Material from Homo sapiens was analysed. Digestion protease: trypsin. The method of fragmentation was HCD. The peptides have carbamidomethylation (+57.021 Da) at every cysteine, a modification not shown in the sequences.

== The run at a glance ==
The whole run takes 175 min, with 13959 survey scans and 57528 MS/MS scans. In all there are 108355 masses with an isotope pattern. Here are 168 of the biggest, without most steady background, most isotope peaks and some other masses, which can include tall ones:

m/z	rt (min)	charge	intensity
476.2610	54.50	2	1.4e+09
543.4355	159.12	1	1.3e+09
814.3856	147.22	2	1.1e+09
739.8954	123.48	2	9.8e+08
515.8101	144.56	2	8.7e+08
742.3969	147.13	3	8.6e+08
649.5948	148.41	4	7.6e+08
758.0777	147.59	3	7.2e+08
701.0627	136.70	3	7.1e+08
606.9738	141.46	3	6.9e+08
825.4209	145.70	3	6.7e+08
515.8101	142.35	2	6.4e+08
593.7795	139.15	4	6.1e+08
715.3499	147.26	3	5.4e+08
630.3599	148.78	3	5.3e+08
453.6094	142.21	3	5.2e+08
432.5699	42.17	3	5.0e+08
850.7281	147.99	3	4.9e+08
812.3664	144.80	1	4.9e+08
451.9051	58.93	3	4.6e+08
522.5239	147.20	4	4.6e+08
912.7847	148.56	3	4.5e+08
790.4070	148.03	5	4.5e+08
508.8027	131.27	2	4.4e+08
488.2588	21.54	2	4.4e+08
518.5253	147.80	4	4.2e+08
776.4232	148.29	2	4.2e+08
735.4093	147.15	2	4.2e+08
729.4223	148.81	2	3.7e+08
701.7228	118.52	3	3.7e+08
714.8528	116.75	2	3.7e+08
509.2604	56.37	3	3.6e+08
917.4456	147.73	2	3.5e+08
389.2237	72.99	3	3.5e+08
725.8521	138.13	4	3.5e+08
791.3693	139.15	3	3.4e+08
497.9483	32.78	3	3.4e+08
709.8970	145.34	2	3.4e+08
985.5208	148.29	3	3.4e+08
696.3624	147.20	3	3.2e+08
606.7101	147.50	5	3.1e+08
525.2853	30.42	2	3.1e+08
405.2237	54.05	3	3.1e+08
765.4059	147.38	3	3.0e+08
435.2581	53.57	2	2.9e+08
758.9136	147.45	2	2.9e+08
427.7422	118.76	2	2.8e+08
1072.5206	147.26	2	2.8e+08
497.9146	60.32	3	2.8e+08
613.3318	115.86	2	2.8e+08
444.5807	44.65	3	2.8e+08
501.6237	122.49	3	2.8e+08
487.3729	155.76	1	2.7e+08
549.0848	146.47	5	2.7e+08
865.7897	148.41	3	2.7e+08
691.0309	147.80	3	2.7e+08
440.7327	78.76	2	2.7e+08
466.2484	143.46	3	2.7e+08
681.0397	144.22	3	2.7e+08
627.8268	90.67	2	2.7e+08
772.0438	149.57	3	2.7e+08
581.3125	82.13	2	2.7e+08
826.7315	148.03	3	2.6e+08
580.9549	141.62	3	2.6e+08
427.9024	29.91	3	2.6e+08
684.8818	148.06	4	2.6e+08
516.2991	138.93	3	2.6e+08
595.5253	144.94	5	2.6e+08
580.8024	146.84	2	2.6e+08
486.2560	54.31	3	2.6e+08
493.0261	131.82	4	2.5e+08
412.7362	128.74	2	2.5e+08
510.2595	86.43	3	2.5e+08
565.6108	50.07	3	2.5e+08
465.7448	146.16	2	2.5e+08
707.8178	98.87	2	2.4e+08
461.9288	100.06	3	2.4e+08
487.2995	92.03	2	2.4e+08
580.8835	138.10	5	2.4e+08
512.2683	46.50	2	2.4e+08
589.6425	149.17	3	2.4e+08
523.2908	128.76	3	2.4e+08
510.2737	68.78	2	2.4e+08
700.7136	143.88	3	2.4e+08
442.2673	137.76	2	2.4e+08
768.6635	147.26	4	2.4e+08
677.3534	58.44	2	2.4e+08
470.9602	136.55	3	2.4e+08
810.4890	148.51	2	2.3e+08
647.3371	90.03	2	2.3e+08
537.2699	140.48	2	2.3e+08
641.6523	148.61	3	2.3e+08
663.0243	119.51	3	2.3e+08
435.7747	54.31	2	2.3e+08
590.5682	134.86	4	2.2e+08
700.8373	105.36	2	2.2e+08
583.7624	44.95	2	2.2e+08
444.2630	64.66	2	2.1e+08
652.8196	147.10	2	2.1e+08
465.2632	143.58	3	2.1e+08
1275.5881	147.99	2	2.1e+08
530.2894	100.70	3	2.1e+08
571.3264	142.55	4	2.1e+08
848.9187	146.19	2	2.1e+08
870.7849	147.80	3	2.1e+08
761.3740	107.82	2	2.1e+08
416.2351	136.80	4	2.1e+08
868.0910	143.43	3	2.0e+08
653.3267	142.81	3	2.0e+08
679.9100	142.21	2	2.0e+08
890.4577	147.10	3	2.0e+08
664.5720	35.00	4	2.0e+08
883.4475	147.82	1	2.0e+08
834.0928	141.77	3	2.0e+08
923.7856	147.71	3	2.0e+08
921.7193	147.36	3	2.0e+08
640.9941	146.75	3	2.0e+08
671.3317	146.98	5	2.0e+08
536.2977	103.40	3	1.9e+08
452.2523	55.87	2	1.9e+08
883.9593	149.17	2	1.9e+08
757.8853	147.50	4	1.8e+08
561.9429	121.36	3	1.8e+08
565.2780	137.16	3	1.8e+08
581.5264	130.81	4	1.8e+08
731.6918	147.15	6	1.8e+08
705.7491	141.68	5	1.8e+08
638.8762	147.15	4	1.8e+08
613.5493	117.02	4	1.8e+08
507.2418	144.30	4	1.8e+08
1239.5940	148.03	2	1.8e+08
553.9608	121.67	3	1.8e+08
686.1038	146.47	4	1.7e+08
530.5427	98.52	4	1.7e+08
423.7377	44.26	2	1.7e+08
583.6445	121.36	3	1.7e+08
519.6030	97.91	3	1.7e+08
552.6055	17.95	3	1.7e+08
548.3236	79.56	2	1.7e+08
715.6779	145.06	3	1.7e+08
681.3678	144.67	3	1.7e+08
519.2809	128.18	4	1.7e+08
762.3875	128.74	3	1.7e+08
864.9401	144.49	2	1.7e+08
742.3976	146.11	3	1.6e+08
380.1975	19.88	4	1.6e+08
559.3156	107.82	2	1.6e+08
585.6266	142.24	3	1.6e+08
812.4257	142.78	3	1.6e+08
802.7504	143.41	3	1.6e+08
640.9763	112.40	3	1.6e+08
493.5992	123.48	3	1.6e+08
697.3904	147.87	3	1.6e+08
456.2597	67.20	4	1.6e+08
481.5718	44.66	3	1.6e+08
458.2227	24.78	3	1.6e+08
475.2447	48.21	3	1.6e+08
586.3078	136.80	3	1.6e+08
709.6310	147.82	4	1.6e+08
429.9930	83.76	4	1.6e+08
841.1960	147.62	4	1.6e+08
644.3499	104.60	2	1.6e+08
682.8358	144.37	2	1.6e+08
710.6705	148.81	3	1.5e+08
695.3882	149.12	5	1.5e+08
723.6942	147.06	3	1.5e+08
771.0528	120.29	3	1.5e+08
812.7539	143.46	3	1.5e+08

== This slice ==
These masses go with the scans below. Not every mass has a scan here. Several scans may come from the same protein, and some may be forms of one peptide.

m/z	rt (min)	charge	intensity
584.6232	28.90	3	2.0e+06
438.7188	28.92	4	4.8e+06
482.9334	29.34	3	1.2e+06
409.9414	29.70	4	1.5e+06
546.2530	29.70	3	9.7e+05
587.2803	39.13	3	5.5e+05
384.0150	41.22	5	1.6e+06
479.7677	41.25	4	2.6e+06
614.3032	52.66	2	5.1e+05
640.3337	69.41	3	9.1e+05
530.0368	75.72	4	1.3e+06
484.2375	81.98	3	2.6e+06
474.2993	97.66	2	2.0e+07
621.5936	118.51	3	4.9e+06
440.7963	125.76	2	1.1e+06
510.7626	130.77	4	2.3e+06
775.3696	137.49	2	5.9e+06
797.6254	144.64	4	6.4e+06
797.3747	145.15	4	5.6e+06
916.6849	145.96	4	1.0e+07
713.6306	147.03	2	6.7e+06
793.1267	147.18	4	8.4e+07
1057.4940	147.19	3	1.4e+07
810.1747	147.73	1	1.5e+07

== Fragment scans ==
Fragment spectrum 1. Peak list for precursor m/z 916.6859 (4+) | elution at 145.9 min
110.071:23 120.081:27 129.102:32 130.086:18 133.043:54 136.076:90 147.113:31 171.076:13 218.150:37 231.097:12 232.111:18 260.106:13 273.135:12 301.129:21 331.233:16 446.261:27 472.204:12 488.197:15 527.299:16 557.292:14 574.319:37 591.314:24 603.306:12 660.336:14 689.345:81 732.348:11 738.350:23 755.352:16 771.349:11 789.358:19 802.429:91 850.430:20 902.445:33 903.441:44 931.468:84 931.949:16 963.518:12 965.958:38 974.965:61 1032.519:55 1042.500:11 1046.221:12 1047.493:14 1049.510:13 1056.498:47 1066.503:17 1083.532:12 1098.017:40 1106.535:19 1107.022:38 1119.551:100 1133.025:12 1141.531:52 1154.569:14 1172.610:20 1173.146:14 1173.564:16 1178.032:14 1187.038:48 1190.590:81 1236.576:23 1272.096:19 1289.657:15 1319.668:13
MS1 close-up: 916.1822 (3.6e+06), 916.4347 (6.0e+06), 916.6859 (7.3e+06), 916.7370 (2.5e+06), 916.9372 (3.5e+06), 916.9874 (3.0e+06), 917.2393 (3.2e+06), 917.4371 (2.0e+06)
Explained peaks: {"147.113": "y1 +K", "218.150": "y2 +A", "331.233": "y3 +L", "446.261": "y4 +D", "574.319": "y5 +Q", "689.345": "y6 +D", "802.429": "y7 +L", "931.468": "y8 +E", "1032.519": "y9 +T", "1119.551": "y10 +S", "1190.590": "y11 +A", "1289.657": "y12 +V", "488.197": "b4", "789.358": "b7 +SLT", "902.445": "b8 +I", "1049.510": "b9 +F", "1106.535": "b10 +G", "603.306": "b11 2+ +V", "974.965": "b18 2+", "1056.498": "b19 2+ +Y", "1107.022": "b20 2+ +T", "738.350": "b20 3+", "1187.038": "b21 2+ +C", "1236.576": "b22 2+ +V", "1272.096": "b23 2+ +A", "129.102": "y1-H2O", "130.086": "y1-NH3", "557.292": "y5-NH3", "1173.564": "y11-NH3", "771.349": "b7-H2O", "965.958": "b18-H2O 2+", "1047.493": "b19-H2O 2+", "1098.017": "b20-H2O 2+", "1178.032": "b21-H2O 2+", "231.097": "internal TE", "232.111": "internal CV-CO", "260.106": "internal CV", "472.204": "internal LDQD", "120.081": "imm F", "133.043": "imm C(cam)", "136.076": "imm Y", "903.441": "b8 M+1"}
Peptide: KEDDSLTIFGVAERDQGSYTCVASTELDQDLAK selected as M+2
Match confidence: high
Protein: Neurofascin (NFASC, O94856)

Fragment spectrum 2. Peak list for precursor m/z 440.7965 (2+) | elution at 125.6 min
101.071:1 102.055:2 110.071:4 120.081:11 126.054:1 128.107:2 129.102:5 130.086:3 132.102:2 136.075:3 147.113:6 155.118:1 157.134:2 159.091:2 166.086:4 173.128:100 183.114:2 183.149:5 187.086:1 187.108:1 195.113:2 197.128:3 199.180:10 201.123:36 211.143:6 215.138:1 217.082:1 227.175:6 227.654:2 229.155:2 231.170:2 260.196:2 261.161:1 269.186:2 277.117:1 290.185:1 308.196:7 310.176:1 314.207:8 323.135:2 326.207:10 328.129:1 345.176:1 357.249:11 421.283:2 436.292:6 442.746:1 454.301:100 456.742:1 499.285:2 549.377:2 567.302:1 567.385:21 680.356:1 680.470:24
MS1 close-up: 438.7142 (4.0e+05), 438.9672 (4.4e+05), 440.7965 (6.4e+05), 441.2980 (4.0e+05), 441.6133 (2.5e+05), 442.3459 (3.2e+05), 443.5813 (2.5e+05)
Explained peaks: {"147.113": "y1 +K", "454.301": "y4 +IPP", "227.654": "y4 2+", "567.385": "y5 +I", "680.470": "y6 +L", "201.123": "b2 +IS", "314.207": "b3 +L", "129.102": "y1-H2O", "130.086": "y1-NH3", "436.292": "y4-H2O", "183.114": "b2-H2O", "173.128": "a2", "183.149": "internal IP-CO", "195.113": "internal PP", "199.180": "internal LI-CO", "211.143": "internal IP", "227.175": "internal LI", "308.196": "internal IPP", "421.283": "internal IIPP"}
Peptide: ISLIIPPK
Match confidence: medium
Other contenders: ISLIPIPK - very low
Protein: Eukaryotic peptide chain release factor subunit 1 (ETF1, P62495), if the peptide is right

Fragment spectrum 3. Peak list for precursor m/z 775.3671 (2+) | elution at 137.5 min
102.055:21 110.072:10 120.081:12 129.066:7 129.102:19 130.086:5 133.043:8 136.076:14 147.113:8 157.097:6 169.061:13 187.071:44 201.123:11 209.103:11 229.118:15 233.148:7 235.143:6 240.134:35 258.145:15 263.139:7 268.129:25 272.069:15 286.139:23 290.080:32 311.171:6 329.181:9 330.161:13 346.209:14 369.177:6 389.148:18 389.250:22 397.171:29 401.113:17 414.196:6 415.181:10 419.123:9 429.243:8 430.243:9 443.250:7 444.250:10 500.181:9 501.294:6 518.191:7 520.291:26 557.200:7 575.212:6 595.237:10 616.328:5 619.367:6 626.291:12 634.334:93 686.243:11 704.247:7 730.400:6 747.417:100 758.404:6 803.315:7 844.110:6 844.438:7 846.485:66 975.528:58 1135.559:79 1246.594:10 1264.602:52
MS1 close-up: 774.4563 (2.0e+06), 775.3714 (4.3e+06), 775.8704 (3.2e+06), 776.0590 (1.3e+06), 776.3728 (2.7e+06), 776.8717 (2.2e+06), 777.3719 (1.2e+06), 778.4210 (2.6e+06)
Explained peaks: {"233.148": "y2 +TI", "389.250": "y3 +R", "520.291": "y4 +M", "634.334": "y5 +N", "747.417": "y6 +I", "846.485": "y7 +V", "975.528": "y8 +E", "1135.559": "y9 +C", "1264.602": "y10 +E", "187.071": "b2 +EG", "286.139": "b3 +V", "415.181": "b4 +E", "575.212": "b5 +C", "616.328": "y5-H2O", "1246.594": "y10-H2O", "169.061": "b2-H2O", "268.129": "b3-H2O", "397.171": "b4-H2O", "557.200": "b5-H2O", "686.243": "b6-H2O", "102.055": "a1", "258.145": "a3", "129.102": "internal GV-CO", "157.097": "internal GV", "201.123": "internal VE-CO", "229.118": "internal VE", "272.069": "internal EC-H2O", "290.080": "internal EC", "389.148": "internal VEC", "401.113": "internal ECE-H2O", "419.123": "internal ECE", "518.191": "internal VECE", "133.043": "imm C(cam)"}
Peptide: EGVECEVINMRTI
Match confidence: high
Protein: Pyruvate dehydrogenase E1 component subunit beta, mitochondrial (PDHB, P11177)

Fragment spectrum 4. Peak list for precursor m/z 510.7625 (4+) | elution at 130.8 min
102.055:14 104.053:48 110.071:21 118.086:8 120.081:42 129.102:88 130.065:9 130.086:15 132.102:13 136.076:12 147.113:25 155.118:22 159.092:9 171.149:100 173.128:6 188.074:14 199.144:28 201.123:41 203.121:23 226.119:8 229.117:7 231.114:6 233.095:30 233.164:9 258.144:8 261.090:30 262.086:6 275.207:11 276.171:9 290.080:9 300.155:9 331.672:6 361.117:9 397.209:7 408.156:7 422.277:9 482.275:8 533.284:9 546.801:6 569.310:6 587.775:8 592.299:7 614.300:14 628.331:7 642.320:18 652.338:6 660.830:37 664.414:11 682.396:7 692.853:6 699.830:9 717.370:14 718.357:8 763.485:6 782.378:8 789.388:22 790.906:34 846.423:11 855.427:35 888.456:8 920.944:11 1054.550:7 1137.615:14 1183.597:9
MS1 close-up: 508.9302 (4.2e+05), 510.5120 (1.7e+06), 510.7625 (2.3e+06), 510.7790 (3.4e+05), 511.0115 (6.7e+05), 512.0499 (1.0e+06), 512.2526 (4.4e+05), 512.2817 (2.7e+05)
Explained peaks: {"147.113": "y1 +K", "275.207": "y2 +K", "422.277": "y3 +F", "664.414": "y5 +NK", "763.485": "y6 +V", "1054.550": "y8 +CM", "1183.597": "y9 +E", "592.299": "y9 2+", "660.830": "y10 2+ +H", "717.370": "y11 2+ +L", "790.906": "y12 2+ +F", "855.427": "y13 2+ +E", "920.944": "y14 2+ +M", "614.300": "y14 3+", "199.144": "b2 +VV", "129.102": "y1-H2O", "130.086": "y1-NH3", "846.423": "y13-H2O 2+", "171.149": "a2", "203.121": "internal VM-CO", "231.114": "internal VM", "233.095": "internal ME-CO", "261.090": "internal ME", "262.086": "internal EC-CO", "276.171": "internal KF", "290.080": "internal EC", "408.156": "internal MEF", "102.055": "imm E", "104.053": "imm M", "110.071": "imm H", "120.081": "imm F"}
Peptide: VVMEFLHECMVNKFKK selected as M+1
Match confidence: high
Protein: DBIRD complex subunit ZNF326 (ZNF326, Q5BKZ1)

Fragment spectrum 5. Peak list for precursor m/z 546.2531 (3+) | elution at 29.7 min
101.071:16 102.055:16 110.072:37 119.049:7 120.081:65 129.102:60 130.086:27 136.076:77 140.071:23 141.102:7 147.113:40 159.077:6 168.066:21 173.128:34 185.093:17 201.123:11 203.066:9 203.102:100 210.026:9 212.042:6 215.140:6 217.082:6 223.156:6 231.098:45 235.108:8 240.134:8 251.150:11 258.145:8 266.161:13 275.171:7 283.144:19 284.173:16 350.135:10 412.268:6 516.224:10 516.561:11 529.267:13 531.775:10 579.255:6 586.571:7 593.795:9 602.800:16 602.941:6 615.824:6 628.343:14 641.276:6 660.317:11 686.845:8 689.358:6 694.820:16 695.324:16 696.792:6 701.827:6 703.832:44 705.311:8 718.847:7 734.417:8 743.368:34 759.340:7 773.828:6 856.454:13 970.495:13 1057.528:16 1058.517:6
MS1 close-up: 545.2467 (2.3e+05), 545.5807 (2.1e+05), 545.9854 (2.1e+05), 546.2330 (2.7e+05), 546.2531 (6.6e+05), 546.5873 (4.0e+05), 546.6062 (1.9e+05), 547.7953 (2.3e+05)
Explained peaks: {"147.113": "y1 +K", "284.173": "y2 +H", "412.268": "y3 +K", "628.343": "y5 +SE", "743.368": "y6 +D", "856.454": "y7 +L", "970.495": "y8 +N", "1057.528": "y9 +S", "529.267": "y9 2+", "602.800": "y10 2+ +F", "660.317": "y11 2+ +D", "703.832": "y12 2+ +S", "231.098": "b2 +TE", "129.102": "y1-H2O", "130.086": "y1-NH3", "266.161": "y2-H2O", "593.795": "y10-H2O 2+", "694.820": "y12-H2O 2+", "695.324": "y12-NH3 2+", "759.340": "y13-H2O 2+", "203.102": "a2", "203.066": "internal SD", "217.082": "internal ES", "235.108": "internal FS", "240.134": "internal EK-H2O", "258.145": "internal EK", "350.135": "internal SDF", "102.055": "imm E", "110.072": "imm H", "120.081": "imm F"}
Peptide: TESDFSNLDSEKHK
Match confidence: high
Protein: tRNA N(3)-cytidine methyltransferase METTL8, mitochondrial (METTL8, Q9H825)

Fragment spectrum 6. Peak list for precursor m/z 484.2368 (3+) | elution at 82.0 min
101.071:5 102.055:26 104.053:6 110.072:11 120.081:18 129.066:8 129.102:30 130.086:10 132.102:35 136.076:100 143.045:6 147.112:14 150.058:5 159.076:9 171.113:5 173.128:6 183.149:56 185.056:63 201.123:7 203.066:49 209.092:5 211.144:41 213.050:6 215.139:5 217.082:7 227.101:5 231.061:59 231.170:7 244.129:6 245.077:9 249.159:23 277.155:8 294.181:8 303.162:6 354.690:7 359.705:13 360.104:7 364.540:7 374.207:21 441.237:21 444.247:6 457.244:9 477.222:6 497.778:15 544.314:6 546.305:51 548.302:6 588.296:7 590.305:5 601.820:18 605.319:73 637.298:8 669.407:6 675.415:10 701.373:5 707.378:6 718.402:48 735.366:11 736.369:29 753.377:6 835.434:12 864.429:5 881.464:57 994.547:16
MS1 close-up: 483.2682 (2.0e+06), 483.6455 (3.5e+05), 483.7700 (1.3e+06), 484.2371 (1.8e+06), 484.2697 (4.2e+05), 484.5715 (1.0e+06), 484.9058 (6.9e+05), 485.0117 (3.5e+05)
Explained peaks: {"147.112": "y1 +K", "548.302": "y4 +NRM", "605.319": "y5 +G", "303.162": "y5 2+", "718.402": "y6 +I", "359.705": "y6 2+", "881.464": "y7 +Y", "441.237": "y7 2+", "994.547": "y8 +L", "497.778": "y8 2+", "546.305": "y9 2+ +P", "364.540": "y9 3+", "231.061": "b2 +DD", "360.104": "b3 +E", "129.102": "y1-H2O", "130.086": "y1-NH3", "588.296": "y5-NH3", "701.373": "y6-NH3", "601.820": "y10-H2O 2+", "213.050": "b2-H2O", "203.066": "a2", "171.113": "internal IG", "183.149": "internal PL-CO", "209.092": "internal EP-H2O", "211.144": "internal PL", "217.082": "internal DE-CO", "227.101": "internal EP", "245.077": "internal DE", "249.159": "internal LY-CO", "277.155": "internal LY", "374.207": "internal PLY", "544.314": "internal PLYIG", "102.055": "imm E", "104.053": "imm M", "136.076": "imm Y"}
Peptide: DDEPLYIGNRMK
Match confidence: high
Protein: Neurofascin (NFASC, O94856)

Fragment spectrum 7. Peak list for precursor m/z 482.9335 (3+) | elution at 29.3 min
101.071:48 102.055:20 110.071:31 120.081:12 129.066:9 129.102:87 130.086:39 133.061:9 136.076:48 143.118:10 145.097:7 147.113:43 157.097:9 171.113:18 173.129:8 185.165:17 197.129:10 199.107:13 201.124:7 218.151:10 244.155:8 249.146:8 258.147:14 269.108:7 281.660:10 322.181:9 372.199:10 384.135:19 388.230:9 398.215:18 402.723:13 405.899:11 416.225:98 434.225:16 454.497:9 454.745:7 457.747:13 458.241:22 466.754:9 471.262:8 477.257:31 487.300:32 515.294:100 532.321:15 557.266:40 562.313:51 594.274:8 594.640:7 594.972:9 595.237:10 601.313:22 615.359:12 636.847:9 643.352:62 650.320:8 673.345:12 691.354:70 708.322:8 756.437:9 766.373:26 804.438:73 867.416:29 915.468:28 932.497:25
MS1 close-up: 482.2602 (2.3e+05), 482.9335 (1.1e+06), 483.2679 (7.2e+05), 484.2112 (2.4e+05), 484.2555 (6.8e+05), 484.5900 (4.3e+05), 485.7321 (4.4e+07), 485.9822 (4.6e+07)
Explained peaks: {"147.113": "y1 +K", "562.313": "y4 +CRV", "281.660": "y4 2+", "691.354": "y5 +E", "804.438": "y6 +L", "402.723": "y6 2+", "932.497": "y7 +Q", "466.754": "y7 2+", "416.225": "b4", "515.294": "b5 +V", "643.352": "b6 +Q", "322.181": "b6 2+", "756.437": "b7 +L", "601.313": "b10 2+ +ECR", "129.102": "y1-H2O", "130.086": "y1-NH3", "673.345": "y5-H2O", "915.468": "y7-NH3", "457.747": "y7-H2O 2+", "458.241": "y7-NH3 2+", "398.215": "b4-H2O", "249.146": "b5-H2O 2+", "388.230": "a4", "487.300": "a5", "615.359": "a6", "477.257": "parent-NH3 3+", "173.129": "internal TV-CO", "201.124": "internal TV", "101.071": "imm Q", "102.055": "imm E"}
Peptide: RGTTVQLECRVK
Match confidence: high
Protein: Neurofascin (NFASC, O94856)

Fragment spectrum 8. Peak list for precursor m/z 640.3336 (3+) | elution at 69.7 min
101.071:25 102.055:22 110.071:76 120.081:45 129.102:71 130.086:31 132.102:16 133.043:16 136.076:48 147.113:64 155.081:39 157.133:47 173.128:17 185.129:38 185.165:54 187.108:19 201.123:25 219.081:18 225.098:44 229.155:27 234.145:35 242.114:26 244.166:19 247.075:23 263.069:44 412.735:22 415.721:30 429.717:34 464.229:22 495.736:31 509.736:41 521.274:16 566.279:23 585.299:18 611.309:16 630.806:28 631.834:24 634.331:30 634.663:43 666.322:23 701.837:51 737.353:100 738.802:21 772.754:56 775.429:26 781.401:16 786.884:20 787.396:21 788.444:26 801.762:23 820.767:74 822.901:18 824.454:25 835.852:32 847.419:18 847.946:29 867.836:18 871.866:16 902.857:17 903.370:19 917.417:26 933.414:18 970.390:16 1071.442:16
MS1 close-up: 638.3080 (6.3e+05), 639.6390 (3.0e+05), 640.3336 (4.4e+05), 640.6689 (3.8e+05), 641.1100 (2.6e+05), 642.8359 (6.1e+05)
Explained peaks: {"147.113": "y1 +K", "234.145": "y2 +S", "788.444": "y8", "847.946": "y16 2+", "225.098": "b2 +SH", "429.717": "b8 2+", "509.736": "b9 2+ +C", "566.279": "b10 2+ +L", "630.806": "b11 2+ +E", "666.322": "b12 2+ +A", "701.837": "b13 2+ +A", "737.353": "b14 2+ +A", "786.884": "b15 2+ +V", "129.102": "y1-H2O", "130.086": "y1-NH3", "634.331": "parent-H2O 3+", "634.663": "parent-NH3 3+", "102.055": "imm E", "110.071": "imm H", "133.043": "imm C(cam)"}
Peptide: SHSRPVGHCLEAAAVLSK
Match confidence: high
Protein: Pyruvate dehydrogenase E1 component subunit beta, mitochondrial (PDHB, P11177)

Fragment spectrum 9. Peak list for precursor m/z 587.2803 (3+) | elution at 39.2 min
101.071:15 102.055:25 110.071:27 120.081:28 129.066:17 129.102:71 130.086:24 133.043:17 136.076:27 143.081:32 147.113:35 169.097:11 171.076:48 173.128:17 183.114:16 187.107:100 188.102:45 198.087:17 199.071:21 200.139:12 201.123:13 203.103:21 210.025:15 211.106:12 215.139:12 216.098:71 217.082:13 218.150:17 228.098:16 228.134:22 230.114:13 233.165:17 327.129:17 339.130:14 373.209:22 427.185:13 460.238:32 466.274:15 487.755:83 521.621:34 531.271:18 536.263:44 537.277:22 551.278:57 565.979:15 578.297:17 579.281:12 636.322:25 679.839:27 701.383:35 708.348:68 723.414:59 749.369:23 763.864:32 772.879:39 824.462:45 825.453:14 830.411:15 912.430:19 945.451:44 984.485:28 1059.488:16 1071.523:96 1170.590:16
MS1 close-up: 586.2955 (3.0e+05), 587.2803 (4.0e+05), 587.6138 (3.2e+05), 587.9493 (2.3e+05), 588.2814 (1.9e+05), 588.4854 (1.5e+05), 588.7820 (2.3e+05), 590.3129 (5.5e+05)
Explained peaks: {"147.113": "y1 +K", "466.274": "y3 +RY", "723.414": "y6 +GSI", "824.462": "y7 +T", "984.485": "y8 +C", "1071.523": "y9 +S", "536.263": "y9 2+", "1170.590": "y10 +V", "636.322": "y11 2+ +T", "679.839": "y12 2+ +S", "708.348": "y13 2+ +G", "772.879": "y14 2+ +E", "216.098": "b2 +NT", "129.102": "y1-H2O", "130.086": "y1-NH3", "763.864": "y14-H2O 2+", "198.087": "b2-H2O", "199.071": "b2-NH3", "327.129": "b3-H2O", "188.102": "a2", "169.097": "internal VS-H2O", "173.128": "internal TV-CO", "183.114": "internal TV-H2O", "187.107": "internal VS", "201.123": "internal TV", "102.055": "imm E", "133.043": "imm C(cam)", "136.076": "imm Y"}
Peptide: NTEGSTVSCTGSIRYK
Match confidence: high
Protein: Phospholipid phosphatase-related protein type 4 (PLPPR4, Q7Z2D5)

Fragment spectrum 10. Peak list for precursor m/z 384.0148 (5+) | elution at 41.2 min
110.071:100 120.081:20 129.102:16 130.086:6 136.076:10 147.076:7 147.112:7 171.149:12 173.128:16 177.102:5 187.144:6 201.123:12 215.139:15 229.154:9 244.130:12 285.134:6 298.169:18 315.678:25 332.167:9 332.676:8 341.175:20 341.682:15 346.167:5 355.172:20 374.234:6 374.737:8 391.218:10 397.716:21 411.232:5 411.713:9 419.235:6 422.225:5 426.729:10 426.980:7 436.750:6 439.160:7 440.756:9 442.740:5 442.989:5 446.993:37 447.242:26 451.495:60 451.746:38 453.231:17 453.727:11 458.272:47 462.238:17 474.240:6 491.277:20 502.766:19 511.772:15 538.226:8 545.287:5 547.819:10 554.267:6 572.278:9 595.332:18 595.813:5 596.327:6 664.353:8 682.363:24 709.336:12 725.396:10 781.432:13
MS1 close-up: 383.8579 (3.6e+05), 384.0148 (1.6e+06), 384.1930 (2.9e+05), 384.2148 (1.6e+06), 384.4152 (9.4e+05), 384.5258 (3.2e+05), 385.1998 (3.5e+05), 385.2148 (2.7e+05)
Explained peaks: {"215.139": "y2 +PV", "458.272": "y4 +SR", "595.332": "y5 +H", "298.169": "y5 2+", "682.363": "y6 +S", "341.682": "y6 2+", "781.432": "y7 +V", "391.218": "y7 2+", "440.756": "y8 2+ +V", "491.277": "y9 2+ +T", "547.819": "y10 2+ +I", "411.232": "y11 3+ +H", "411.713": "b7 2+", "664.353": "y6-H2O", "332.676": "y6-H2O 2+", "110.071": "imm H"}
Peptide: IERQGTHITVVSHSRPV
Match confidence: high
Protein: Pyruvate dehydrogenase E1 component subunit beta, mitochondrial (PDHB, P11177)

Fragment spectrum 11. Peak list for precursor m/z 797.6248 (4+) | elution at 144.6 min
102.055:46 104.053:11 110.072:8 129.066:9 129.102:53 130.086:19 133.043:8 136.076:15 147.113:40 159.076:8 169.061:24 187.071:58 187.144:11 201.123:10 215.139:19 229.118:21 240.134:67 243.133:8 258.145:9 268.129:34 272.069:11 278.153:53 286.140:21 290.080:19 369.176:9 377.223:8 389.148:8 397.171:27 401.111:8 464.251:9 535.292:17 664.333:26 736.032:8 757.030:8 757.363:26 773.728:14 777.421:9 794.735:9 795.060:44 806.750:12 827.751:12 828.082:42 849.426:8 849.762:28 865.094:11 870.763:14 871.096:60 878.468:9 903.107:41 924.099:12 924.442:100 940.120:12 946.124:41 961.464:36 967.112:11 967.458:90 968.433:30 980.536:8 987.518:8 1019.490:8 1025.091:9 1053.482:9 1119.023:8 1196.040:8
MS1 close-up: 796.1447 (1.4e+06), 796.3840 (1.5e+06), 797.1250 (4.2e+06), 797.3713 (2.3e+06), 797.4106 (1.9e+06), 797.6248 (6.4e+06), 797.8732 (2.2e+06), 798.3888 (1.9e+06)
Explained peaks: {"147.113": "y1 +K", "278.153": "y2 +M", "377.223": "y3 +V", "464.251": "y4 +S", "535.292": "y5 +A", "664.333": "y6 +E", "777.421": "y7 +I", "878.468": "y8 +T", "757.030": "y19 3+", "794.735": "y20 3+ +I", "827.751": "y21 3+ +V", "870.763": "y22 3+ +E", "924.099": "y23 3+ +C", "967.112": "y24 3+ +E", "187.071": "b2 +EG", "286.140": "b3 +V", "129.102": "y1-H2O", "130.086": "y1-NH3", "169.061": "b2-H2O", "268.129": "b3-H2O", "397.171": "b4-H2O", "757.363": "b13-H2O 2+", "1196.040": "b20-NH3 2+", "102.055": "a1", "159.076": "a2", "258.145": "a3", "389.148": "internal VEC", "104.053": "imm M", "133.043": "imm C(cam)", "828.082": "y21 3+ M+1", "871.096": "y22 3+ M+1"}
Peptide: EGVECEVINMRTIRPMDM[Oxidation]ETIEASVMK selected as M+3
Match confidence: very low
Other contenders: EGVECEVINM[Oxidation]RTIRPMDMETIEASVMK selected as M+3 - very low; EGVECEVINMRTIRPM[Oxidation]DMETIEASVMK selected as M+3 - very low; EGVECEVIN[Deamidated]MRTIRPM[Oxidation]DMETIEASVMK selected as M+2 - very low
Protein: Pyruvate dehydrogenase E1 component subunit beta, mitochondrial (PDHB, P11177)

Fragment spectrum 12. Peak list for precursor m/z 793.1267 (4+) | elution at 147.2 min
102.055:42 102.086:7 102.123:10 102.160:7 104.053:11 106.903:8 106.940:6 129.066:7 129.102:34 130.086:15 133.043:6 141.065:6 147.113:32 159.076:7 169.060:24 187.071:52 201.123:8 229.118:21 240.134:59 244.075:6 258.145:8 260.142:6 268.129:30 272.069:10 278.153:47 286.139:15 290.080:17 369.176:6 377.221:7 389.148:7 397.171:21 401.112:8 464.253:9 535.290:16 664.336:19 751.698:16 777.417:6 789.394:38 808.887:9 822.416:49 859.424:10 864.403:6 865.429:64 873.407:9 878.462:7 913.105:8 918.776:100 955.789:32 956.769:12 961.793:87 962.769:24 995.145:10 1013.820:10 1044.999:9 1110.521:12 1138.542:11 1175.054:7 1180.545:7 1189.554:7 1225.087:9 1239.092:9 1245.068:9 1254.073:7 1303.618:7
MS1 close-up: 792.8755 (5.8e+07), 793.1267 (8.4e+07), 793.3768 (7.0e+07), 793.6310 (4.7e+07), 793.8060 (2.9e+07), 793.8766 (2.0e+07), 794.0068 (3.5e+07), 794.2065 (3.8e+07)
Explained peaks: {"147.113": "y1 +K", "278.153": "y2 +M", "377.221": "y3 +V", "464.253": "y4 +S", "535.290": "y5 +A", "664.336": "y6 +E", "777.417": "y7 +I", "878.462": "y8 +T", "1138.542": "y10 +ME", "751.698": "y19 3+", "789.394": "y20 3+ +I", "822.416": "y21 3+ +V", "865.429": "y22 3+ +E", "918.776": "y23 3+ +C", "961.793": "y24 3+ +E", "1013.820": "y26 3+ +GV", "187.071": "b2 +EG", "286.139": "b3 +V", "129.102": "y1-H2O", "130.086": "y1-NH3", "260.142": "y2-H2O", "169.060": "b2-H2O", "268.129": "b3-H2O", "397.171": "b4-H2O", "102.055": "a1", "159.076": "a2", "258.145": "a3", "201.123": "internal VE-CO", "229.118": "internal VE", "272.069": "internal EC-H2O", "290.080": "internal EC", "389.148": "internal VEC", "104.053": "imm M", "133.043": "imm C(cam)"}
Peptide: EGVECEVINMRTIRPMDMETIEASVMK selected as M+1
Match confidence: high
Protein: Pyruvate dehydrogenase E1 component subunit beta, mitochondrial (PDHB, P11177)

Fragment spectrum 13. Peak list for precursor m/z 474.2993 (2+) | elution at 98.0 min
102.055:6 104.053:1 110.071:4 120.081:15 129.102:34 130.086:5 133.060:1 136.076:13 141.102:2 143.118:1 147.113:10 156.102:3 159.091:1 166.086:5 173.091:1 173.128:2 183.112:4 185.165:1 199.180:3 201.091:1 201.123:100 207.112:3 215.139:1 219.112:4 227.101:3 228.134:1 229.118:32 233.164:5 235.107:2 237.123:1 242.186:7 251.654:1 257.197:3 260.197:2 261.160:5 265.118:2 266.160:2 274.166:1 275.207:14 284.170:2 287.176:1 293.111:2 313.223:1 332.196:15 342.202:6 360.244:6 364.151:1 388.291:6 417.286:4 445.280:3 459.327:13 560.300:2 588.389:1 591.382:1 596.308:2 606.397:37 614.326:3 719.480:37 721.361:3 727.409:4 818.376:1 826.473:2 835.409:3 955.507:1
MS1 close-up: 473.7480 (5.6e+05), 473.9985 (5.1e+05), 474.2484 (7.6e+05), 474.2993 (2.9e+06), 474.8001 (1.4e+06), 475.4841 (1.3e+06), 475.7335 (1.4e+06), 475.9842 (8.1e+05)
Explained peaks: {"147.113": "y1 +K", "275.207": "y2 +K", "388.291": "y3 +I", "459.327": "y4 +A", "606.397": "y5 +F", "719.480": "y6 +I", "360.244": "y6 2+", "229.118": "b2 +DI", "342.202": "b3 +I", "129.102": "y1-H2O", "130.086": "y1-NH3", "257.197": "y2-H2O", "201.123": "a2", "219.112": "internal FA", "233.164": "internal IF-CO", "242.186": "internal IK", "261.160": "internal IF", "313.223": "internal AIK", "332.196": "internal IFA", "445.280": "internal IIFA", "120.081": "imm F"}
Peptide: DIIFAIKK
Match confidence: high
Protein: Pyruvate dehydrogenase E1 component subunit beta, mitochondrial (PDHB, P11177)

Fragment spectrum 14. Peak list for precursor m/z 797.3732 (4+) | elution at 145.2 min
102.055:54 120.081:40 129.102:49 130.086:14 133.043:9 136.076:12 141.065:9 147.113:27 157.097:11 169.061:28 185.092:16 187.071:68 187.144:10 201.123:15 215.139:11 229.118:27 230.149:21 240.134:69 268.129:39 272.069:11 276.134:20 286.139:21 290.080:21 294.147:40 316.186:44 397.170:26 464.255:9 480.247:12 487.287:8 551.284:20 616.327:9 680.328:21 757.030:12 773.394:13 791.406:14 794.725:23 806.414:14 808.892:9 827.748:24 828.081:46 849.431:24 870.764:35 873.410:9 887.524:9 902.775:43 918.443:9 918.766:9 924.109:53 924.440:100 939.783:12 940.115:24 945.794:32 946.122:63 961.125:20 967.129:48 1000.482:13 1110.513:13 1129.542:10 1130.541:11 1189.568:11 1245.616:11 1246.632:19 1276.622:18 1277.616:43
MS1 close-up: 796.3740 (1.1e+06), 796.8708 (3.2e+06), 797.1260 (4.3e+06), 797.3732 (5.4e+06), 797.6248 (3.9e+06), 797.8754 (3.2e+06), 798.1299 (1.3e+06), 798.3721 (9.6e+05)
Explained peaks: {"147.113": "y1 +K", "294.147": "y2 +M[Oxidation]", "480.247": "y4 +SV", "551.284": "y5 +A", "680.328": "y6 +E", "828.081": "y21 3+", "924.440": "y23 3+ +CE", "187.071": "b2 +EG", "286.139": "b3 +V", "129.102": "y1-H2O", "130.086": "y1-NH3", "230.149": "y2-CH4SO", "487.287": "y5-CH4SO", "616.327": "y6-CH4SO", "169.061": "b2-H2O", "268.129": "b3-H2O", "397.170": "b4-H2O", "102.055": "a1", "133.043": "imm C(cam)"}
Peptide: EGVECEVIN[Deamidated]MRTIRPMDMETIEASVM[Oxidation]K selected as M+1
Match confidence: low
Other contenders: EGVECEVINMRTIRPMDMETIEASVM[Oxidation]K selected as M+2 - very low
Protein: Pyruvate dehydrogenase E1 component subunit beta, mitochondrial (PDHB, P11177)

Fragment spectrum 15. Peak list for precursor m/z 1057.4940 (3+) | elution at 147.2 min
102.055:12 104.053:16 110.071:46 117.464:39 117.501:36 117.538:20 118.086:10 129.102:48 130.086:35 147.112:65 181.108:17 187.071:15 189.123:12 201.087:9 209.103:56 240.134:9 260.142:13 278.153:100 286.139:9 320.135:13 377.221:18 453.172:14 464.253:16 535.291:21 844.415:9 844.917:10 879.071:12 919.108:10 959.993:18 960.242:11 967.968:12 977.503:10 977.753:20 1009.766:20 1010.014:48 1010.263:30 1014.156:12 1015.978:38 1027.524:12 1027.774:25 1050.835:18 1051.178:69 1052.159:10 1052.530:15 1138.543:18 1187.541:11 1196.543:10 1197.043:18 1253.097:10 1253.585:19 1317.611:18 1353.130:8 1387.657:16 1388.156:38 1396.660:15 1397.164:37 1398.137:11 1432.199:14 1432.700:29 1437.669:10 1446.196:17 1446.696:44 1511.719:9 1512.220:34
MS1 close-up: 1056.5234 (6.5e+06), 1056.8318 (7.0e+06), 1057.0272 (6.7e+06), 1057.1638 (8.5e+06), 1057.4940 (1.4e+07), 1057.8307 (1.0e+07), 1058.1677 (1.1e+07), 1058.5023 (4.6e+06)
Explained peaks: {"147.112": "y1 +K", "278.153": "y2 +M", "377.221": "y3 +V", "464.253": "y4 +S", "535.291": "y5 +A", "1138.543": "y10", "1253.585": "y11 +D", "187.071": "b2 +EG", "286.139": "b3 +V", "1317.611": "b11", "844.415": "b14 2+ +TIR", "1015.978": "b17 2+ +PMD", "1196.543": "b20 2+ +MET", "1253.097": "b21 2+ +I", "1353.130": "b23 2+ +EA", "1396.660": "b24 2+ +S", "1446.196": "b25 2+ +V", "1511.719": "b26 2+ +M", "129.102": "y1-H2O", "130.086": "y1-NH3", "260.142": "y2-H2O", "1187.541": "b20-H2O 2+", "1387.657": "b24-H2O 2+", "1437.669": "b25-NH3 2+", "102.055": "a1", "1050.835": "parent-H2O 3+", "1051.178": "parent-NH3 3+", "201.087": "internal EA", "104.053": "imm M", "844.917": "b14 2+ M+1", "1197.043": "b20 2+ M+1", "1388.156": "b24-H2O 2+ M+1", "1397.164": "b24 2+ M+1", "1446.696": "b25 2+ M+1", "1512.220": "b26 2+ M+1"}
Peptide: EGVECEVINMRTIRPMDMETIEASVMK selected as M+2
Match confidence: fairly high
Protein: Pyruvate dehydrogenase E1 component subunit beta, mitochondrial (PDHB, P11177)

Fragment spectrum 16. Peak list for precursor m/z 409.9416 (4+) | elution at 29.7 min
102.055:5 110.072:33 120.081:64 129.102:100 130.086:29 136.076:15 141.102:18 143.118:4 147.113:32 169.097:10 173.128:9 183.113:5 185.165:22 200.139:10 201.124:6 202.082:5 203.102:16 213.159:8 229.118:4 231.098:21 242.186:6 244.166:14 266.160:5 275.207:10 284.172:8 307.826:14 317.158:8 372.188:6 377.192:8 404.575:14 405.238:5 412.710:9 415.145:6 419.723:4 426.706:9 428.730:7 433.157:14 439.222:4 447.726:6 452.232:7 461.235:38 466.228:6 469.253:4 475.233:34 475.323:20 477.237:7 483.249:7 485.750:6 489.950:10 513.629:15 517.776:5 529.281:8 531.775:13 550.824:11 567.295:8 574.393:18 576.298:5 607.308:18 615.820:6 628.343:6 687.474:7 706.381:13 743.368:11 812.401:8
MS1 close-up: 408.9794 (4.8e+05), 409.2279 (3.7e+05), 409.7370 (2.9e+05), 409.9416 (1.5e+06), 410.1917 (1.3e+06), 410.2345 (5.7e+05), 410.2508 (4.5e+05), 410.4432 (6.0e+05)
Same neutral mass as scan 5, in a different charge state and at about the same time. Recurring here: that scan's b2, y1, y2, y5 and y6.
Explained peaks: {"147.113": "y1 +K", "284.172": "y2 +H", "628.343": "y5 +SEK", "743.368": "y6 +D", "372.188": "y6 2+", "428.730": "y7 2+ +L", "485.750": "y8 2+ +N", "231.098": "b2 +TE", "433.157": "b4 +SD", "129.102": "y1-H2O", "130.086": "y1-NH3", "266.160": "y2-H2O", "419.723": "y7-H2O 2+", "477.237": "y8-NH3 2+", "415.145": "b4-H2O", "203.102": "a2", "102.055": "imm E", "110.072": "imm H", "120.081": "imm F"}
Peptide: TESDFSNLDSEKHK
Match confidence: high
Protein: tRNA N(3)-cytidine methyltransferase METTL8, mitochondrial (METTL8, Q9H825)

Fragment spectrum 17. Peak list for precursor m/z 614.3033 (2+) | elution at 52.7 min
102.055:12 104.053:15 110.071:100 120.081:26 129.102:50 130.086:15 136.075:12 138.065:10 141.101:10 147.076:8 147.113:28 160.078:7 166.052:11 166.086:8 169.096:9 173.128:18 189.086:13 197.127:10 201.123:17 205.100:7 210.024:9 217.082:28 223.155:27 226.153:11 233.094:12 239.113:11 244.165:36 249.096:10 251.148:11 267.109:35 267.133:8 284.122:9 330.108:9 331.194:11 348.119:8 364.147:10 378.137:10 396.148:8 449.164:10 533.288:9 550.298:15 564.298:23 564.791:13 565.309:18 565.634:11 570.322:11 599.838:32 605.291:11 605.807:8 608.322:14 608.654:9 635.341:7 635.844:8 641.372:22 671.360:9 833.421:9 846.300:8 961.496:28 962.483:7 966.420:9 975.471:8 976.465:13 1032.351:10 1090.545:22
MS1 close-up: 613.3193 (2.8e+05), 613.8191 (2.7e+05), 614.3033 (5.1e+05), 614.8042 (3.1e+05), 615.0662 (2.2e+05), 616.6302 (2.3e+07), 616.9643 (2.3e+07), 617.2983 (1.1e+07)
Explained peaks: {"147.113": "y1 +K", "244.165": "y2 +P", "331.194": "y3 +S", "533.288": "y5 +TT", "961.496": "y8 +EWL", "1090.545": "y9 +E", "267.109": "b2 +HE", "396.148": "b3 +E", "129.102": "y1-H2O", "130.086": "y1-NH3", "226.153": "y2-H2O", "249.096": "b2-H2O", "378.137": "b3-H2O", "966.420": "b8-H2O", "239.113": "a2", "605.291": "parent-H2O 2+", "102.055": "imm E", "110.071": "imm H"}
Peptide: HEEWLTTSPK
Match confidence: high
Protein: Calmodulin-binding transcription activator 1 (CAMTA1, Q9Y6Y1)

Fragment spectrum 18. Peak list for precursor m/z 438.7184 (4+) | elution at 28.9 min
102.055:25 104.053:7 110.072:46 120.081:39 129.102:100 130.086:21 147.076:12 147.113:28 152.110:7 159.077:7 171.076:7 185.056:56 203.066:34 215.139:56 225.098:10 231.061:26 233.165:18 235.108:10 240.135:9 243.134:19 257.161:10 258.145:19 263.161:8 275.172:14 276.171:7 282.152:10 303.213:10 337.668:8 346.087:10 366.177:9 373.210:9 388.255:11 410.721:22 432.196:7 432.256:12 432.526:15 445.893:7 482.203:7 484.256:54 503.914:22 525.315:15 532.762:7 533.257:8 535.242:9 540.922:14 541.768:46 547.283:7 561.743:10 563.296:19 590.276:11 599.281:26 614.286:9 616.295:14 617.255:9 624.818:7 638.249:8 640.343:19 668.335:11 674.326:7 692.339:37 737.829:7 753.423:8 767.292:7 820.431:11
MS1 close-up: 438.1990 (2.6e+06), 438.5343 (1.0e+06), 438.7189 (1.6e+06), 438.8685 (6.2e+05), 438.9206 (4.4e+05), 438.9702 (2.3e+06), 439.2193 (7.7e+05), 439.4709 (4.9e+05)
Explained peaks: {"147.113": "y1 +K", "275.172": "y2 +Q", "388.255": "y3 +I", "525.315": "y4 +H", "263.161": "y4 2+", "640.343": "y5 +D", "753.423": "y6 +L", "624.818": "y10 2+", "668.335": "y11 2+ +S", "445.893": "y11 3+", "503.914": "y13 3+ +SS", "243.134": "b2 +LE", "614.286": "b11 2+", "129.102": "y1-H2O", "130.086": "y1-NH3", "257.161": "y2-H2O", "258.145": "y2-NH3", "547.283": "y9-H2O 2+", "215.139": "a2", "366.177": "internal LDH", "482.203": "internal SHQE", "102.055": "imm E", "110.072": "imm H"}
Peptide: LESSSHQETLDHIQK
Match confidence: high
Protein: DBIRD complex subunit ZNF326 (ZNF326, Q5BKZ1)

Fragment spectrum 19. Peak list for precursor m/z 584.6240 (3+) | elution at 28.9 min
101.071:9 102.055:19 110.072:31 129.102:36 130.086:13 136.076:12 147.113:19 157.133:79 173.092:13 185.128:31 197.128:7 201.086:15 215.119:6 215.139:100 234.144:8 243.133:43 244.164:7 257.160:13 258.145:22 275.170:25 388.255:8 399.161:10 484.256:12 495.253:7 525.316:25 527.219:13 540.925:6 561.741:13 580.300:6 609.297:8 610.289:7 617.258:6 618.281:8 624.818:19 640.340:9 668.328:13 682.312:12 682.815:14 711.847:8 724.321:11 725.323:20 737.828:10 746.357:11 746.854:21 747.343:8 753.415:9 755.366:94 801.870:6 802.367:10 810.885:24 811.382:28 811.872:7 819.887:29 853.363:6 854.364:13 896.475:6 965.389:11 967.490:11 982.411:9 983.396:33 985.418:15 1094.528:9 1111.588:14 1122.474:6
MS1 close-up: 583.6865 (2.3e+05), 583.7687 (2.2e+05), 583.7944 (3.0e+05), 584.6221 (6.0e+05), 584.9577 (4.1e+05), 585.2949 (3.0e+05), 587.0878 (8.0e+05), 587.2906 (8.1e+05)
Same neutral mass as scan 18, at another charge and at about the same time. Recurring here: scan 18's y1, y2, y3, y4, y5, y6, y10 2+ and y11 2+.
Explained peaks: {"147.113": "y1 +K", "275.170": "y2 +Q", "388.255": "y3 +I", "525.316": "y4 +H", "640.340": "y5 +D", "753.415": "y6 +L", "624.818": "y10 2+", "668.328": "y11 2+ +S", "711.847": "y12 2+ +S", "755.366": "y13 2+ +S", "819.887": "y14 2+ +E", "243.133": "b2 +LE", "129.102": "y1-H2O", "130.086": "y1-NH3", "257.160": "y2-H2O", "258.145": "y2-NH3", "746.357": "y13-H2O 2+", "746.854": "y13-NH3 2+", "810.885": "y14-H2O 2+", "811.382": "y14-NH3 2+", "982.411": "b9-NH3", "215.139": "a2", "399.161": "internal SSSH", "101.071": "imm Q", "102.055": "imm E", "110.072": "imm H"}
Peptide: LESSSHQETLDHIQK
Match confidence: high
Protein: DBIRD complex subunit ZNF326 (ZNF326, Q5BKZ1)

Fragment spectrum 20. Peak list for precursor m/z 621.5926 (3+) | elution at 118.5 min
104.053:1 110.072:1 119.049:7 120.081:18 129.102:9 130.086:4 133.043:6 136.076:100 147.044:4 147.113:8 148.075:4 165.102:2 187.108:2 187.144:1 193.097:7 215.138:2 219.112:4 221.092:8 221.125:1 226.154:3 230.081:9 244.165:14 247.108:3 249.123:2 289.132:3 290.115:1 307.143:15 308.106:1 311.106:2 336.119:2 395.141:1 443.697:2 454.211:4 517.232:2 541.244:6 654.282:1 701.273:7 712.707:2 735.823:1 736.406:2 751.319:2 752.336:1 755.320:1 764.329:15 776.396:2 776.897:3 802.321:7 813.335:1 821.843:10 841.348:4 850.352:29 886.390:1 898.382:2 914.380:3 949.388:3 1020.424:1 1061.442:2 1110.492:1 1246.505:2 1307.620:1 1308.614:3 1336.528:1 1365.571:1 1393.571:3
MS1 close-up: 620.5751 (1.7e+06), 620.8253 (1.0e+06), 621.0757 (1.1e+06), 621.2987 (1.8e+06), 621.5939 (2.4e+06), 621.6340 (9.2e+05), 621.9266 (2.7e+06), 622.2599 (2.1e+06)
Explained peaks: {"147.113": "y1 +K", "307.143": "y2 +C", "454.211": "y3 +F", "541.244": "y4 +S", "701.273": "y5 +C", "802.321": "y6 +T", "949.388": "y7 +F", "1020.424": "y8 +A", "654.282": "y10 2+ +RM", "735.823": "y11 2+ +Y", "764.329": "y12 2+ +G", "821.843": "y13 2+ +D", "850.352": "y14 2+ +G", "221.092": "b2 +YG", "336.119": "b3 +D", "914.380": "b8", "1061.442": "b9 +F", "129.102": "y1-H2O", "130.086": "y1-NH3", "289.132": "y2-H2O", "290.115": "y2-NH3", "755.320": "y12-H2O 2+", "813.335": "y13-NH3 2+", "841.348": "y14-H2O 2+", "193.097": "a2", "886.390": "a8", "219.112": "internal AF", "249.123": "internal FT", "308.106": "internal FC", "395.141": "internal CSF", "104.053": "imm M", "120.081": "imm F", "133.043": "imm C(cam)", "136.076": "imm Y"}
Peptide: YGDGYRMAFTCSFCK
Match confidence: high
Protein: DBIRD complex subunit ZNF326 (ZNF326, Q5BKZ1)

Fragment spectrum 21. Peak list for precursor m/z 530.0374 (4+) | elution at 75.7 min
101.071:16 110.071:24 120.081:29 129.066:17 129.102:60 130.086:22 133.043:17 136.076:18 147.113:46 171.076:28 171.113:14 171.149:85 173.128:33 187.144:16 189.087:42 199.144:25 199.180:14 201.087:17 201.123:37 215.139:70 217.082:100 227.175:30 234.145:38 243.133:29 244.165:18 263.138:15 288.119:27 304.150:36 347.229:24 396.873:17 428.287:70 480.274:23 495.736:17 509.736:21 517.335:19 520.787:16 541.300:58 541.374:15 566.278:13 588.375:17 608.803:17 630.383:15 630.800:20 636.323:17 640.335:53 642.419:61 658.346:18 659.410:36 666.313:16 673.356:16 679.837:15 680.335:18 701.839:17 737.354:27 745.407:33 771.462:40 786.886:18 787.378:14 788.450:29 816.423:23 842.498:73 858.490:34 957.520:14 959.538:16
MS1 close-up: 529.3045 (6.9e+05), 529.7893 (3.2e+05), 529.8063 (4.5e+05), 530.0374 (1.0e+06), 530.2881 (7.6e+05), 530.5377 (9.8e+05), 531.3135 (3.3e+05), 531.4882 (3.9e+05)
Compared with scan 8, the neutral mass is about 198.14 Da heavier. The peaks in common include scan 8's y1, y2 and y8. Moved by the same mass, divided by the ion's charge: that scan's b9 2+ to 608.803 (b11 2+ here).
Explained peaks: {"147.113": "y1 +K", "234.145": "y2 +S", "347.229": "y3 +L", "517.335": "y5 +AV", "588.375": "y6 +A", "659.410": "y7 +A", "788.450": "y8 +E", "640.335": "y18 3+", "673.356": "y19 3+ +V", "199.144": "b2 +VV", "608.803": "b11 2+", "129.102": "y1-H2O", "130.086": "y1-NH3", "428.287": "y4-H2O", "215.139": "y4-NH3 2+", "745.407": "b7-H2O", "171.149": "a2", "110.071": "imm H", "133.043": "imm C(cam)"}
Peptide: VVSHSRPVGHCLEAAAVLSK
Match confidence: high
Protein: Pyruvate dehydrogenase E1 component subunit beta, mitochondrial (PDHB, P11177)

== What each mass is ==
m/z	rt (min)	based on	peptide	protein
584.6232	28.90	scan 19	LESSSHQETLDHIQK	ZNF326
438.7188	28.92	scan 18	LESSSHQETLDHIQK	ZNF326
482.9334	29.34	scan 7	RGTTVQLECRVK	NFASC
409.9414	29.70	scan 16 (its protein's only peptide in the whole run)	TESDFSNLDSEKHK	METTL8 (rests on one peptide)
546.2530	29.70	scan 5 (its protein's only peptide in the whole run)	TESDFSNLDSEKHK	METTL8 (rests on one peptide)
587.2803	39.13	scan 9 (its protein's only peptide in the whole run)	NTEGSTVSCTGSIRYK	PLPPR4 (rests on one peptide)
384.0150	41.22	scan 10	IERQGTHITVVSHSRPV	PDHB
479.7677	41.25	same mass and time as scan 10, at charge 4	IERQGTHITVVSHSRPV	PDHB
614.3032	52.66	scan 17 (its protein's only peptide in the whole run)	HEEWLTTSPK	CAMTA1 (rests on one peptide)
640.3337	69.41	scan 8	SHSRPVGHCLEAAAVLSK	PDHB
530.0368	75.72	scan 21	VVSHSRPVGHCLEAAAVLSK	PDHB
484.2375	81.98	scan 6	DDEPLYIGNRMK	NFASC
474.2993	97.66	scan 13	DIIFAIKK	PDHB
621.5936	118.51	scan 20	YGDGYRMAFTCSFCK	ZNF326
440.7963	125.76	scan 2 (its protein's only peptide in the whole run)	ISLIIPPK (uncertain)	ETF1, if the peptide is right (rests on one peptide)
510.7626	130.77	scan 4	VVMEFLHECMVNKFKK selected as M+1	ZNF326
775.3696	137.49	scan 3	EGVECEVINMRTI	PDHB
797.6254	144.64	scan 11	EGVECEVINMRTIRPMDM[Oxidation]ETIEASVMK selected as M+3 (modification uncertain)	PDHB
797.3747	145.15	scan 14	EGVECEVIN[Deamidated]MRTIRPMDMETIEASVM[Oxidation]K selected as M+1 (uncertain)	PDHB
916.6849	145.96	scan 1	KEDDSLTIFGVAERDQGSYTCVASTELDQDLAK selected as M+2	NFASC
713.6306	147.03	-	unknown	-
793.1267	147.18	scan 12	EGVECEVINMRTIRPMDMETIEASVMK selected as M+1	PDHB
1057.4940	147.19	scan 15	EGVECEVINMRTIRPMDMETIEASVMK selected as M+2	PDHB
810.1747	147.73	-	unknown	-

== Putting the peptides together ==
- Scans 1, 6 and 7: 3 peptides of Neurofascin (NFASC, O94856). These scans cover residues 535-546 and 560-604 of its 1347 residues.
- Scans 3, 8, 10, 11, 12, 13, 14, 15 and 21: 6 peptides of Pyruvate dehydrogenase E1 component subunit beta, mitochondrial (PDHB, P11177). These scans cover residues 230-285 and 348-355 of its 359 residues.
- Scans 4, 18, 19 and 20: 3 peptides of DBIRD complex subunit ZNF326 (ZNF326, Q5BKZ1). These scans cover residues 304-318, 331-345 and 352-367 of its 582 residues.